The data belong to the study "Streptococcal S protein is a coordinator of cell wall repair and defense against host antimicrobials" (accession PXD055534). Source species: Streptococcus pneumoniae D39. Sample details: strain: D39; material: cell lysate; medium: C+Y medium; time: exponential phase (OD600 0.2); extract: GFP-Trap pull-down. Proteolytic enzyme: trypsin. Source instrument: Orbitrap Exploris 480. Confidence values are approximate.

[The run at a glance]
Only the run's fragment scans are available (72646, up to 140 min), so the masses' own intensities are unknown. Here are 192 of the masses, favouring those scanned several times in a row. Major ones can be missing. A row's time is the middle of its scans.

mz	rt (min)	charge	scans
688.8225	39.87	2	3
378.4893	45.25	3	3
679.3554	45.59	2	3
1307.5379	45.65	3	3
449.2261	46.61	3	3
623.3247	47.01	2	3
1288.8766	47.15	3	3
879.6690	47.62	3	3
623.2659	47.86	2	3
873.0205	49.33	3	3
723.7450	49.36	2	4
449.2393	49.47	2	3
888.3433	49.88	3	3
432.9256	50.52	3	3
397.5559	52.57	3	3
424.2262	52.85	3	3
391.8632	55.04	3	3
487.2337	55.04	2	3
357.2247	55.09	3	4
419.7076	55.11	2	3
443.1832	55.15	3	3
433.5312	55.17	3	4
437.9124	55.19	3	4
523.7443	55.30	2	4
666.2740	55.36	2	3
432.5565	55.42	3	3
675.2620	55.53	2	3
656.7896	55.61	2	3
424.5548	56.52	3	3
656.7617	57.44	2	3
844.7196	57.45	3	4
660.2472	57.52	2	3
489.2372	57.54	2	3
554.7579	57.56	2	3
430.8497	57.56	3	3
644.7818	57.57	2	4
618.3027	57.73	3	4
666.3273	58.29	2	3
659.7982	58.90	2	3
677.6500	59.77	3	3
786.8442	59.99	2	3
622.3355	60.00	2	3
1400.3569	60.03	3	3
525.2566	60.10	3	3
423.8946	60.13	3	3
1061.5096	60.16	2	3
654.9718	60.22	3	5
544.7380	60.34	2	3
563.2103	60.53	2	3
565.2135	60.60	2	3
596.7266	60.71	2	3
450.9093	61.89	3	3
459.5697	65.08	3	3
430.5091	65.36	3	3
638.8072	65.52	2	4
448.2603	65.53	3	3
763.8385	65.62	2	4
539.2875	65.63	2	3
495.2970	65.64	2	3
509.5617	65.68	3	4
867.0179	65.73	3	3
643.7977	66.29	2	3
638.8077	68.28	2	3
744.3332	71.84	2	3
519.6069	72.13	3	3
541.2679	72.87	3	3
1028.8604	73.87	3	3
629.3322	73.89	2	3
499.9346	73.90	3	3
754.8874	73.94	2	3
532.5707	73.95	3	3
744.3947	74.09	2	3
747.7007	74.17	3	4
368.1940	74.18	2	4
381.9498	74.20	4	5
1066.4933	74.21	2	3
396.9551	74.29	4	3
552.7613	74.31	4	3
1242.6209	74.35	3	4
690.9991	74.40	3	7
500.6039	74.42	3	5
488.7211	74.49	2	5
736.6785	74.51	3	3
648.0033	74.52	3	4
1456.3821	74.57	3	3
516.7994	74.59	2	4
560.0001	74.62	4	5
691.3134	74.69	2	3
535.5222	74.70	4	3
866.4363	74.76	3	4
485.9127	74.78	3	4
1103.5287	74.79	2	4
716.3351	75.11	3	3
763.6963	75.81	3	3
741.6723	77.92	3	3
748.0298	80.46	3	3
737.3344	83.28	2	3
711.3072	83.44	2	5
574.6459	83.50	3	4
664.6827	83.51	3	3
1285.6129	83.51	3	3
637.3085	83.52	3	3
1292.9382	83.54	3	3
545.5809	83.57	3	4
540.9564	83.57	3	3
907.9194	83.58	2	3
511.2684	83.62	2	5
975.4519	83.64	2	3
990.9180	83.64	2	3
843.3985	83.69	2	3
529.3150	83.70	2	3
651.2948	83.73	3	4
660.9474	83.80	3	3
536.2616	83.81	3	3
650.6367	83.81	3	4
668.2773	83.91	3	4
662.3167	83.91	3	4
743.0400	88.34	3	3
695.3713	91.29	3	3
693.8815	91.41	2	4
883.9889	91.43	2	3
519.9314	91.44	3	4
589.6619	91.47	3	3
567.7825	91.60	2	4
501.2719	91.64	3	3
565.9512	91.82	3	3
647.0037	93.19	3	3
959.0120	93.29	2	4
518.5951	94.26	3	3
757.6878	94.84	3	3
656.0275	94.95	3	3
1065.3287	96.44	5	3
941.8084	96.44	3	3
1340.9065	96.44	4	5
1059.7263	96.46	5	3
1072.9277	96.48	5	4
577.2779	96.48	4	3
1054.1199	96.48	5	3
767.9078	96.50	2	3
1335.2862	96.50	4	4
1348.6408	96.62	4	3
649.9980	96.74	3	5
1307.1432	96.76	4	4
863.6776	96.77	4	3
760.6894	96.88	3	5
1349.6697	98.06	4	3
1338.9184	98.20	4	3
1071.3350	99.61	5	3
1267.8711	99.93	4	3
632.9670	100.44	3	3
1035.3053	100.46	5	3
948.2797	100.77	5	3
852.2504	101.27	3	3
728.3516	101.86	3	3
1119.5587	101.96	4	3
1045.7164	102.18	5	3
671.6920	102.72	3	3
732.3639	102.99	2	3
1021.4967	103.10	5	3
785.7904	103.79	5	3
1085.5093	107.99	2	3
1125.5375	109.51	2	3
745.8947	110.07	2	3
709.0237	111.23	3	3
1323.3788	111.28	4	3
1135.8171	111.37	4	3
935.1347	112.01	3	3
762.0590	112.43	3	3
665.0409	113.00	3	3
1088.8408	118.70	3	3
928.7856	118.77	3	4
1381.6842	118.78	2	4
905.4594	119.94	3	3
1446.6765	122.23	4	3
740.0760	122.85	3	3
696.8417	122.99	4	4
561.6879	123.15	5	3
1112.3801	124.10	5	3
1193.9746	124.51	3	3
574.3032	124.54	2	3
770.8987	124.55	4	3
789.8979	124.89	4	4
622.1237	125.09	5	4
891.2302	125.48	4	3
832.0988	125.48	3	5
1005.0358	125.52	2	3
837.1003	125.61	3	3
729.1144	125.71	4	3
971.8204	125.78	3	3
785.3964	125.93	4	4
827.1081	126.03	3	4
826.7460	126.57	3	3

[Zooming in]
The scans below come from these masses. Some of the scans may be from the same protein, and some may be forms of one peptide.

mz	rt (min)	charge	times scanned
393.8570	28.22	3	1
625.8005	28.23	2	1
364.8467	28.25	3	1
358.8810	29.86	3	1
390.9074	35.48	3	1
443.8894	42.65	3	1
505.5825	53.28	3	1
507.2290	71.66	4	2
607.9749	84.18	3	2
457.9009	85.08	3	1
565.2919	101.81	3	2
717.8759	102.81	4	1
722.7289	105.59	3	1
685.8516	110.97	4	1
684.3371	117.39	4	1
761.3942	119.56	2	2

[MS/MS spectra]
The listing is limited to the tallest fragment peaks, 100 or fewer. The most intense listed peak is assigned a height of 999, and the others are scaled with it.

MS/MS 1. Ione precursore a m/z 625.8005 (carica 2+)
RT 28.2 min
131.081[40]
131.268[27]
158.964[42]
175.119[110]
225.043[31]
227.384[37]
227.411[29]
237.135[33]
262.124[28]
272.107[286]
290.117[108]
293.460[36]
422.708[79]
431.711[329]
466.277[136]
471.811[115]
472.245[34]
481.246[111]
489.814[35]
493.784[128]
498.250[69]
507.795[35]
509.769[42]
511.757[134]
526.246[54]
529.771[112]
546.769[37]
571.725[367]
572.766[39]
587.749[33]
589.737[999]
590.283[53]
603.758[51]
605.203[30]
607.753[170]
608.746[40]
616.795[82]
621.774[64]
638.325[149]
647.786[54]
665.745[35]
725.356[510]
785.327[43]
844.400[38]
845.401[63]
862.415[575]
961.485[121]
Potential peptides:
* ASMVHSGDYKR, probability 0.99
Peak labels:
131.081 a2
175.119 y1
237.135 internal VH
262.124 a3
272.107 b3-H2O
290.117 b3
422.708 y7-H2O 2+
431.711 y7 2+
466.277 y3
472.245 y8-H2O 2+
481.246 y8 2+
498.250 a5
526.246 b5
546.769 y9 2+
590.283 y10 2+
616.795 precursor-H2O 2+
638.325 y5
725.356 y6
785.327 b8
844.400 y7-H2O
845.401 y7-NH3
862.415 y7
961.485 y8

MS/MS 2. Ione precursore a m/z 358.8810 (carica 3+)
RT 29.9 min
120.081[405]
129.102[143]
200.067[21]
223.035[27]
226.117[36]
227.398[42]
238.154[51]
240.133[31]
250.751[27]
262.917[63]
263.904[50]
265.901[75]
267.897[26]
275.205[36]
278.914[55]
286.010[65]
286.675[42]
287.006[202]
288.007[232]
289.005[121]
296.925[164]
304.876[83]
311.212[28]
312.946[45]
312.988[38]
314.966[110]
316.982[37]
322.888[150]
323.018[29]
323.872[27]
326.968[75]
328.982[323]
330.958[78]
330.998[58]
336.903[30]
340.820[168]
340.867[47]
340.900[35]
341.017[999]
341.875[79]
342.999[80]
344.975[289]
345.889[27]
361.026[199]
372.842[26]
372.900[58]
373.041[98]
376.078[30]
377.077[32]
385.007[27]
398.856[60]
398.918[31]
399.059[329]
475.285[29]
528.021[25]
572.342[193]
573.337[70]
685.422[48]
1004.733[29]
Potential peptides:
* FNKIPAEKK, probability 0.70
Peak labels:
120.081 imm(F)
129.102 y1-H2O
275.205 y2
286.675 y5 2+
475.285 y4
572.342 y5
685.422 y6

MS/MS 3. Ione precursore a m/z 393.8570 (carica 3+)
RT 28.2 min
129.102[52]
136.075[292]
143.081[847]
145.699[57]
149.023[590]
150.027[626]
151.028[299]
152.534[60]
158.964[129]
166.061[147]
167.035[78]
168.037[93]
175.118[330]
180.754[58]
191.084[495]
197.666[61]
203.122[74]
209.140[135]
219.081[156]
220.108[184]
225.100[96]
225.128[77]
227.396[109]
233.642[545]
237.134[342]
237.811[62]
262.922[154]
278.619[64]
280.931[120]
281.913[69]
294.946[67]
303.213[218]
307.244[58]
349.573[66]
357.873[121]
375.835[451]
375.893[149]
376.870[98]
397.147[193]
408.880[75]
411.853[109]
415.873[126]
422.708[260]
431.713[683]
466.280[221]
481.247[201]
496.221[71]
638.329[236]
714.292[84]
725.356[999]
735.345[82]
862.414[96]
Relative to scan 1, this peptide measures about 71.04 Da lighter. Recurring here: that scan's y1, y3, y5, y6, y7, y7 2+ and y8 2+. Moved by the same mass: that scan's b3 to 219.081 (b2 here), b8 to 714.292 (b7 here).
Potential peptides:
* SMVHSGDYKR, probability 0.99
Peak labels:
136.075 imm(Y)
175.118 y1
191.084 a2
209.140 internal VH-CO
219.081 b2
225.100 internal HS
225.128 y3-NH3 2+
233.642 y3 2+
237.134 internal VH
303.213 y2
397.147 internal HSGD
422.708 y7-H2O 2+
431.713 y7 2+
466.280 y3
481.247 y8 2+
638.329 y5
714.292 b7
725.356 y6
862.414 y7

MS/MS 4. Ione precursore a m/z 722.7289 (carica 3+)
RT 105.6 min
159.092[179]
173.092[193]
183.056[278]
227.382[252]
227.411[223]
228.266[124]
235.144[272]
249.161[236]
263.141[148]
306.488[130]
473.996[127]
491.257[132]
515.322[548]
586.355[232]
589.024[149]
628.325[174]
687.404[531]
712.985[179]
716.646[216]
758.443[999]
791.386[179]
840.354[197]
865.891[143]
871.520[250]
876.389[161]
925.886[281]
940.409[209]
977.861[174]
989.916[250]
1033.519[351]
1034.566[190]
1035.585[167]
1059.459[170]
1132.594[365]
Potential peptides:
* YVEIKDGDLVYIATAPSIAK, probability 0.90
Peak labels:
173.092 internal AT
235.144 a2
249.161 y5-H2O 2+
263.141 b2
515.322 y5
586.355 y6
687.404 y7
758.443 y8
871.520 y9
1033.519 b9
1132.594 b10

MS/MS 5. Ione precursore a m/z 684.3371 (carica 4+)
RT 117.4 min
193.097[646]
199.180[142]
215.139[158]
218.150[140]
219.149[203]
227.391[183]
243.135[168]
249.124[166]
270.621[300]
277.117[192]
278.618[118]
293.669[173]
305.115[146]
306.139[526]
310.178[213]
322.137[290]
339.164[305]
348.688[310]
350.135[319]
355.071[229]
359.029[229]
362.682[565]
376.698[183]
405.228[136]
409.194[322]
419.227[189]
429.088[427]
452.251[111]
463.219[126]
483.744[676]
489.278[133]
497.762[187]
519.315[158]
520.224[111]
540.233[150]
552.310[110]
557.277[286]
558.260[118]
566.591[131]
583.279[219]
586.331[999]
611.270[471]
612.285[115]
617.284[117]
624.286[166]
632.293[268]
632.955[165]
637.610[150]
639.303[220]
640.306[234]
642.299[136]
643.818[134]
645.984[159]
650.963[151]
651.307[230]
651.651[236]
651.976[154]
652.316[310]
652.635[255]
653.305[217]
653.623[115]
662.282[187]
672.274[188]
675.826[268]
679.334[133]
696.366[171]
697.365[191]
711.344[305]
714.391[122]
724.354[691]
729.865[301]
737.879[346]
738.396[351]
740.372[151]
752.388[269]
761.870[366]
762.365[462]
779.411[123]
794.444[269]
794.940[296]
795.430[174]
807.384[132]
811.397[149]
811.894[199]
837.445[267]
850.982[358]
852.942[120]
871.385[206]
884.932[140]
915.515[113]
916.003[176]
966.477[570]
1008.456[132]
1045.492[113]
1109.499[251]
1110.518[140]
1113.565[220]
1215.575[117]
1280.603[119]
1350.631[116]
Potential peptides:
* RDHMALLEFVTAAGITHGM(ox)DELYK, probability 0.75
Peak labels:
270.621 b4 2+
306.139 b5 2+
310.178 y2
362.682 b6 2+
409.194 b3
419.227 b7 2+
483.744 b8 2+
540.233 b4
552.310 y4
557.277 b9 2+
583.279 a5
611.270 b5
640.306 y11 2+
675.826 y12 2+
696.366 a6
711.344 y13 2+
724.354 b6
729.865 y14-CH4SO 2+
761.870 y14 2+
807.384 y7-CH4SO
811.397 y15 2+
811.894 y15 2+ isotope
837.445 b7
871.385 y7
884.932 y16 2+
966.477 b8
1008.456 y8
1045.492 y9-CH4SO
1109.499 y9
1113.565 b9
1280.603 y23-H2O 2+
1350.631 y12

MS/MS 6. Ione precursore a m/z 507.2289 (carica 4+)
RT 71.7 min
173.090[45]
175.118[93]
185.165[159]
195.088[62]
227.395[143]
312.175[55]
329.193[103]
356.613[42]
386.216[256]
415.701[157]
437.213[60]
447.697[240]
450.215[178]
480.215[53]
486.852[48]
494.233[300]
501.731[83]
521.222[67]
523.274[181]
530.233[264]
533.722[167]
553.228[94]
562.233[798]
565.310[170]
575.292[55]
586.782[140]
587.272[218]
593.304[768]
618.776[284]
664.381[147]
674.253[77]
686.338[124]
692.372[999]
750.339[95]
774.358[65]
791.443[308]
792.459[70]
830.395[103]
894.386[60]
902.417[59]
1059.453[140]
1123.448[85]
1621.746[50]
Potential peptides: unknown

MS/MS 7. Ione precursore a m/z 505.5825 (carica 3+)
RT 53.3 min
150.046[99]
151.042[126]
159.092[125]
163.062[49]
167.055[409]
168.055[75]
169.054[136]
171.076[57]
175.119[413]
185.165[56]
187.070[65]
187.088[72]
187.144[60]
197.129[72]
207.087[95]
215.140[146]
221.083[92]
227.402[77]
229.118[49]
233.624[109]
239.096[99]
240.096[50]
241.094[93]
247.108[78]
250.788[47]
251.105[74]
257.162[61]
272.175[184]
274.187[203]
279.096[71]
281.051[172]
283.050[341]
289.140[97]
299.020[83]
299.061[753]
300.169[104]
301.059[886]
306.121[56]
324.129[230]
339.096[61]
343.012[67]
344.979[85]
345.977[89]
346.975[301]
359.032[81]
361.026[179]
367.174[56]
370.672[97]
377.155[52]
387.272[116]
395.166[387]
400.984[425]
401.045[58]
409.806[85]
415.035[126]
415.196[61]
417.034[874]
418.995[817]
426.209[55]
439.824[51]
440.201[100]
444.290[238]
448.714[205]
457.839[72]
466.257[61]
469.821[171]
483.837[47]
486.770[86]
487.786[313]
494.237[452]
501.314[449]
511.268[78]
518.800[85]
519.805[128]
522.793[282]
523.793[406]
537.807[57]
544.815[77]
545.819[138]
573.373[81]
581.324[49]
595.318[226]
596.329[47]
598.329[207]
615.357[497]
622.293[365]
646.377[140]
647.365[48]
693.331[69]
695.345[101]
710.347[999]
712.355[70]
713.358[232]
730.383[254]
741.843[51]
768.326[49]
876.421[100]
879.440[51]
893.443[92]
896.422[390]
Potential peptides:
* ADHAVQYDNGGLVR, probability 0.99
Peak labels:
175.119 y1
187.070 b2
257.162 y2-NH3
274.187 y2
306.121 b3-H2O
324.129 b3
367.174 a4
377.155 b4-H2O
387.272 y3
395.166 b4
444.290 y4
494.237 b5
501.314 y5
598.329 y6-NH3
615.357 y6
622.293 b6
713.358 y7-NH3
730.383 y7
768.326 b7-NH3
876.421 y8-NH3
893.443 y8

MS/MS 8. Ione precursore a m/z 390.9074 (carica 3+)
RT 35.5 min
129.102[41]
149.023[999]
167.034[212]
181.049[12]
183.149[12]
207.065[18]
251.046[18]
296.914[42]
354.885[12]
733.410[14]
Potential peptides:
* VKPIESIKEK, probability 0.60
Peak labels:
129.102 y1-H2O
733.410 y6

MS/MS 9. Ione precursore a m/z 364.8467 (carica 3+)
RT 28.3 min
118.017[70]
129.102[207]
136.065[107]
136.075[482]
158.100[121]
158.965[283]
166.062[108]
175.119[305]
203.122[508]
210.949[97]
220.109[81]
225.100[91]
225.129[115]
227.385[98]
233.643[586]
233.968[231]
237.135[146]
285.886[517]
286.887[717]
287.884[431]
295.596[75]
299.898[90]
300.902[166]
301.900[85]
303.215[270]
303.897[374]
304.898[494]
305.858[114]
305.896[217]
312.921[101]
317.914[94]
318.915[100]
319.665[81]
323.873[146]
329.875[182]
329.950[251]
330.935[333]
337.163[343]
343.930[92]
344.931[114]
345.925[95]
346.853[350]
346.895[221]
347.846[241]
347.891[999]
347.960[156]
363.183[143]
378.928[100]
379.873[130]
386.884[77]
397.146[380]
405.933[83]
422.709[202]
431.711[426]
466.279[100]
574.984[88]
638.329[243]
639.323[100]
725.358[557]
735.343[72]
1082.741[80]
Against scan 3, this peptide measures about 87.03 Da lighter. Shared peaks include scan 3's y1, y2, y3, y3 2+, y5, y6 and y7 2+.
Potential peptides:
* MVHSGDYKR, probability 0.99
Peak labels:
136.075 imm(Y)
175.119 y1
203.122 a2
225.129 y3-NH3 2+
233.643 y3 2+
303.215 y2
319.665 y5 2+
363.183 y6 2+
397.146 internal HSGD
422.709 y7-H2O 2+
431.711 y7 2+
466.279 y3
638.329 y5
725.358 y6

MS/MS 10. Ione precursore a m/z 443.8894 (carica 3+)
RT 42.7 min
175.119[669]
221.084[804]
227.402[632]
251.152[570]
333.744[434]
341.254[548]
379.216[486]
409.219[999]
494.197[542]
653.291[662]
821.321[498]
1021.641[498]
Potential peptides:
* IHQLGQDEAYR, probability 0.99
Peak labels:
175.119 y1
251.152 b2
379.216 b3
409.219 y3
653.291 y5

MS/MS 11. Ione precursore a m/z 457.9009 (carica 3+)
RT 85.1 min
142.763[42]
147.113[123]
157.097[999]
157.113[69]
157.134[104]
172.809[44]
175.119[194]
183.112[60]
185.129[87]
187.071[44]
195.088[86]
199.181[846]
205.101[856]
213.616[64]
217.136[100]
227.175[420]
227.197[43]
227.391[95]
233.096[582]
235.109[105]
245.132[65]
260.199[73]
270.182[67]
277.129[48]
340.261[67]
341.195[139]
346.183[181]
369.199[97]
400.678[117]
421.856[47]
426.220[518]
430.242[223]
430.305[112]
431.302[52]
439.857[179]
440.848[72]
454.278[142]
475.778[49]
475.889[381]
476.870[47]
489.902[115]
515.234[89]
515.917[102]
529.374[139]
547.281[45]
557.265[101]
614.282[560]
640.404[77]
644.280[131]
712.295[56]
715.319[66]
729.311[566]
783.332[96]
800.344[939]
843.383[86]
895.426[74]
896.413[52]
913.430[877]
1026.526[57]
Potential peptides:
* TMIILADGMGGHR, probability 0.99
Peak labels:
157.134 internal LA-CO
175.119 y1
185.129 internal LA
187.071 internal AD
195.088 internal GH
199.181 internal II-CO
205.101 a2
213.616 y4 2+
217.136 internal MI-CO
227.175 internal II
233.096 b2
245.132 internal MI
340.261 internal IIL
346.183 b3
369.199 y3
400.678 y8 2+
426.220 y4
557.265 y5
614.282 y6
712.295 y7-NH3
729.311 y7
783.332 y8-NH3
800.344 y8
895.426 y9-H2O
896.413 y9-NH3
913.430 y9
1026.526 y10

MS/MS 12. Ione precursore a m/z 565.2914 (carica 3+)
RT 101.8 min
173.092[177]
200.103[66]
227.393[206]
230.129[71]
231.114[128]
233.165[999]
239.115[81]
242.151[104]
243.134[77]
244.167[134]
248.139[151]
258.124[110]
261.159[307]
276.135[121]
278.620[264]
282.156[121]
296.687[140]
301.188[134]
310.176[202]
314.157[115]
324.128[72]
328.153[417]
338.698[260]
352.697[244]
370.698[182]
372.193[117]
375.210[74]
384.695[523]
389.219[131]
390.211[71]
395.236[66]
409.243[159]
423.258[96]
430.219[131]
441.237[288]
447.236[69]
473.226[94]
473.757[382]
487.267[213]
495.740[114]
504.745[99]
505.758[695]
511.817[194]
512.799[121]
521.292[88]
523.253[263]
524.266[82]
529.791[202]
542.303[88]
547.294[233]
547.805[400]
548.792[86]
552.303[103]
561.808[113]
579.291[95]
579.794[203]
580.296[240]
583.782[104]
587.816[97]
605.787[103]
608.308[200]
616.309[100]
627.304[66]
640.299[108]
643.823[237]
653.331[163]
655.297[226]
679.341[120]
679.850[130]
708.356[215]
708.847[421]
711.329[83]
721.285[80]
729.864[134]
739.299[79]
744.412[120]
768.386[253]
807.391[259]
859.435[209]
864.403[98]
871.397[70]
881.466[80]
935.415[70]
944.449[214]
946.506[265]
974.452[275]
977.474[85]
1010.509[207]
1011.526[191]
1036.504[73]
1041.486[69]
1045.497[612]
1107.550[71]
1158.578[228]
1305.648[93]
Potential peptides:
* FIQFIADDKEWGPK, probability 0.99
Peak labels:
233.165 a2
244.167 y2
261.159 b2
301.188 y3
372.193 b3-NH3
389.219 b3
430.219 y7 2+
487.267 y4
523.253 y9 2+
579.794 y10 2+
580.296 y10 2+ isotope
616.309 y5
653.331 y11 2+
708.356 y12-H2O 2+
708.847 y12-NH3 2+
744.412 y6
859.435 y7
974.452 y8
1045.497 y9
1158.578 y10
1305.648 y11

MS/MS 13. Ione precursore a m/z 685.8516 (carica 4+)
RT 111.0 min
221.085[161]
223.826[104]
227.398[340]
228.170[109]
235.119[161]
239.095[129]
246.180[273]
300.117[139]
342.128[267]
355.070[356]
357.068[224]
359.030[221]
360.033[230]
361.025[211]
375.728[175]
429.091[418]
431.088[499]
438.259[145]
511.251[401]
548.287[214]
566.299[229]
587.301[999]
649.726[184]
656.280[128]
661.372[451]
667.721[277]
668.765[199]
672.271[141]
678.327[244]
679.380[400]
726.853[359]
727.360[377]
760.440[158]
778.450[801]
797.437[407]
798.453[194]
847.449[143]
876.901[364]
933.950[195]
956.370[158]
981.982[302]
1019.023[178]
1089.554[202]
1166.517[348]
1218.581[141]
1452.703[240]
Potential peptides:
* IDLHSIVPIGQDPHEYEPLPEDVK, probability 0.99
Peak labels:
228.170 y2-H2O
235.119 internal PH
246.180 y2
342.128 internal PED
438.259 b8 2+
511.251 internal PIGQD
548.287 b5-H2O
566.299 b5
587.301 y5
661.372 b6-H2O
678.327 y11 2+
679.380 b6
726.853 y12 2+
727.360 y12 2+ isotope
760.440 b7-H2O
778.450 b7
797.437 y7
876.901 y15 2+
981.982 y17 2+
1089.554 y9
1218.581 y10
1452.703 y12

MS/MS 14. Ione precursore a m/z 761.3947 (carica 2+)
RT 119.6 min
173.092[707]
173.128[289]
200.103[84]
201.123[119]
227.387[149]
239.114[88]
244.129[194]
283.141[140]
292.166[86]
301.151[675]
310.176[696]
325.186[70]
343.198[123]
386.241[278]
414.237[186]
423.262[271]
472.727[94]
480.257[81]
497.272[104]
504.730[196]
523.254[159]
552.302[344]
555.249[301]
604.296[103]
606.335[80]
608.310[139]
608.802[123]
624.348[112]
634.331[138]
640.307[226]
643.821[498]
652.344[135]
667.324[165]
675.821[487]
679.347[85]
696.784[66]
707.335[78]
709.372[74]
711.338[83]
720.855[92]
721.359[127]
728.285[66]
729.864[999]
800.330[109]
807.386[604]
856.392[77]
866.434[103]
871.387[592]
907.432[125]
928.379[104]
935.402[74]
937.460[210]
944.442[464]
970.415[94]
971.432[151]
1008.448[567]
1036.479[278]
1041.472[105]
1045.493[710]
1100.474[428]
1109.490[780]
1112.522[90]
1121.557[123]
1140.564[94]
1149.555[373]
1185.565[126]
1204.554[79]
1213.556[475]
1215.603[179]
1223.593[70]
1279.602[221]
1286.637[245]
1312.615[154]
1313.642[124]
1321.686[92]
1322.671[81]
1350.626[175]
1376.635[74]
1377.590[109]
Potential peptides:
* TVGDLVAYVEEQAK, probability 0.90
Peak labels:
173.128 a2
201.123 b2
604.296 y5
866.434 y7
937.460 y8
1286.637 b12-H2O
1321.686 y12

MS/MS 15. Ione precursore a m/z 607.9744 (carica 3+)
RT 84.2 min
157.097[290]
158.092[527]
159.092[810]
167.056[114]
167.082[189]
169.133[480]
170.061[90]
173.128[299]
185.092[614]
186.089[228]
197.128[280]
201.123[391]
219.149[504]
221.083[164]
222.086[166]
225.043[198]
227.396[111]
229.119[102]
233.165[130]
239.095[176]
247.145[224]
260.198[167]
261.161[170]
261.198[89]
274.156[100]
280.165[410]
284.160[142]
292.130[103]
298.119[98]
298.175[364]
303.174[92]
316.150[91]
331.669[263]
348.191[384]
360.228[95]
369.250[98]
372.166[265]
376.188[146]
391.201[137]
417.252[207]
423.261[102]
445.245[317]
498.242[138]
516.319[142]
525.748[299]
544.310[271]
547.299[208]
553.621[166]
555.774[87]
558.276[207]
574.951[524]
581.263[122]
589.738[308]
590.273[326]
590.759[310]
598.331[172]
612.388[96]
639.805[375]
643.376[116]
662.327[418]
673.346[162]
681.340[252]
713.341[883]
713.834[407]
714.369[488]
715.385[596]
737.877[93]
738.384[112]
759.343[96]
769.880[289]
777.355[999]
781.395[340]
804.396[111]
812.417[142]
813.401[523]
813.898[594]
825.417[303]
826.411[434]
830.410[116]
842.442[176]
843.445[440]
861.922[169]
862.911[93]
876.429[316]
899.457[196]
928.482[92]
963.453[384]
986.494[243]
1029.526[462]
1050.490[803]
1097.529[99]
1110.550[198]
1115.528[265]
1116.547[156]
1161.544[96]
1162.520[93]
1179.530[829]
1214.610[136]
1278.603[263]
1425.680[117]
Potential peptides:
* VPSLFVESSVDDRPM(ox)K, probability 0.99
Peak labels:
169.133 a2
197.128 b2
274.156 y4 2+
280.165 internal PSL-H2O
284.160 b3
298.175 internal PSL
316.150 internal VES
331.669 y5 2+
348.191 internal SLF
360.228 internal LFV
376.188 internal FVE
391.201 y3
445.245 internal PSLF
516.319 a5
525.748 y9 2+
544.310 b5
547.299 y4
574.951 y15 3+
581.263 y10-H2O 2+
590.273 y10 2+
598.331 y5-CH4SO
639.805 y11 2+
643.376 b6
662.327 y5
681.340 y12-CH4SO 2+
713.341 y12 2+
737.877 y13-CH4SO 2+
738.384 y13-CH4SO 2+ isotope
759.343 y6-H2O
769.880 y13 2+
777.355 y6
781.395 y14-CH4SO 2+
804.396 y14-H2O 2+
813.401 y14 2+
813.898 y14 2+ isotope
861.922 y15 2+
876.429 y7
899.457 y8-CH4SO
928.482 b9-H2O
963.453 y8
986.494 y9-CH4SO
1050.490 y9
1115.528 y10-CH4SO
1162.520 y10-NH3
1179.530 y10
1278.603 y11
1425.680 y12

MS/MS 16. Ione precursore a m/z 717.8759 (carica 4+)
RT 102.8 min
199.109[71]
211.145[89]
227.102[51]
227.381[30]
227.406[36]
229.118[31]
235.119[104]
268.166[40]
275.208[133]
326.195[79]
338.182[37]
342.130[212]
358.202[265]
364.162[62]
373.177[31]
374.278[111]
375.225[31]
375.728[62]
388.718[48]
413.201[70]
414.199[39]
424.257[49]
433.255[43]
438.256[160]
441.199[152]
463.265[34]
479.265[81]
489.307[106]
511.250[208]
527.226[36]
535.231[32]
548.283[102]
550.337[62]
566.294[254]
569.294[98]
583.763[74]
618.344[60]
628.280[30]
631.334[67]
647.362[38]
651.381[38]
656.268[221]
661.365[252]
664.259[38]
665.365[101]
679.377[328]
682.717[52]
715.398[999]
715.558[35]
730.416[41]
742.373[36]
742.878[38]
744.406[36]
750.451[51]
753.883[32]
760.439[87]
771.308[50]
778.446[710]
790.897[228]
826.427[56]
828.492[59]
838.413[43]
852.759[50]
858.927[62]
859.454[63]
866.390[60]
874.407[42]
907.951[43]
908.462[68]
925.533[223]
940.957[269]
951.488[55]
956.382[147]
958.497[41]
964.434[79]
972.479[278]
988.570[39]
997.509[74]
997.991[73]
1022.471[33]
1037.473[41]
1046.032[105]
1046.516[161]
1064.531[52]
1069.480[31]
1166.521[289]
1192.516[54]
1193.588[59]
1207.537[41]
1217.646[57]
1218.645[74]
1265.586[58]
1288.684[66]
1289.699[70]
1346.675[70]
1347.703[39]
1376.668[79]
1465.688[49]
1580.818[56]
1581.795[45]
Compared with scan 13, this peptide measures about 128.10 Da heavier. The peaks in common include that scan's b5, b6, b7 and b8 2+. Shifted by that mass: that scan's y2 to 374.278 (y3 here), y5 to 715.398 (y6 here), y7 to 925.533 (y8 here), y9 to 1217.646 (y10 here), y10 to 1346.675 (y11 here).
Potential peptides:
* IDLHSIVPIGQDPHEYEPLPEDVKK, probability 0.99
Peak labels:
199.109 internal EP-CO
211.145 internal PI
227.102 internal EP
229.118 b2
235.119 internal PH
268.166 internal PIG
275.208 y2
338.182 internal LHS
342.130 internal PED
358.202 y6 2+
364.162 internal PHE
374.278 y3
414.199 internal IGQD
438.256 b8 2+
441.199 internal PEDV
463.265 y8 2+
479.265 b4
489.307 y4
511.250 internal PIGQD
527.226 internal PHEY
548.283 b5-H2O
566.294 b5
569.294 internal PEDVK
618.344 y5
651.381 a6
656.268 internal PHEYE
661.365 b6-H2O
679.377 b6
715.398 y6
742.373 y12 2+
742.878 y12 2+ isotope
750.451 a7
760.439 b7-H2O
778.446 b7
790.897 y13 2+
826.427 b15 2+
828.492 y7
907.951 b16 2+
925.533 y8
940.957 y16 2+
972.479 b17 2+
988.570 b9
997.509 y17 2+
1046.032 y18 2+
1217.646 y10
1218.645 y10 isotope
1288.684 b12
1289.699 b12 isotope
1346.675 y11
1580.818 y13

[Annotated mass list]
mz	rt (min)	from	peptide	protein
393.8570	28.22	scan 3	SMVHSGDYKR	rpmI
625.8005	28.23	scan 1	ASMVHSGDYKR	rpmI
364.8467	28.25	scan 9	MVHSGDYKR	rpmI
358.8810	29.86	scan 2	FNKIPAEKK (uncertain)	psaA, if the peptide is right
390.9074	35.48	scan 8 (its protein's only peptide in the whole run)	VKPIESIKEK (uncertain)	Pyrophosphokinase family protein (A0A0H2ZN46), if the peptide is right (rests on one peptide)
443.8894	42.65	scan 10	IHQLGQDEAYR	phpP
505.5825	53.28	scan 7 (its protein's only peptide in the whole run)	ADHAVQYDNGGLVR	Uncharacterized protein (A0A0B4ZHU1) (rests on one peptide)
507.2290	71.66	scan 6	unlabelled	-
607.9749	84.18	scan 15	VPSLFVESSVDDRPM(ox)K	psaA
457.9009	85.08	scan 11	TMIILADGMGGHR	phpP
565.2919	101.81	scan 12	FIQFIADDKEWGPK	Sugar ABC transporter, sugar-binding protein (A0A0H2ZL68)
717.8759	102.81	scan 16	IDLHSIVPIGQDPHEYEPLPEDVKK	psaA
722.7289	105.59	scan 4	YVEIKDGDLVYIATAPSIAK	rnjB
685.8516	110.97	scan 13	IDLHSIVPIGQDPHEYEPLPEDVK	psaA
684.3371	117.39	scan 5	RDHMALLEFVTAAGITHGM(ox)DELYK (uncertain)	-
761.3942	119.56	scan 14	TVGDLVAYVEEQAK	acpP

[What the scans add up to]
- Scans 1, 3 and 9: 3 peptides of Large ribosomal subunit protein bL35 (rpmI, Q04KW8). These scans cover residues 47-57 of its 66 residues.
- Scans 10 and 11: 2 peptides of Protein phosphatase PhpP (phpP, Q04J42). These scans cover residues 30-42 and 85-95 of its 246 residues.
- Scans 13, 15 and 16: 3 peptides of Manganese ABC transporter substrate-binding lipoprotein PsaA (psaA, P0A4G2). These scans cover residues 54-78 and 248-263 of its 309 residues. Scan 2 may belong here too.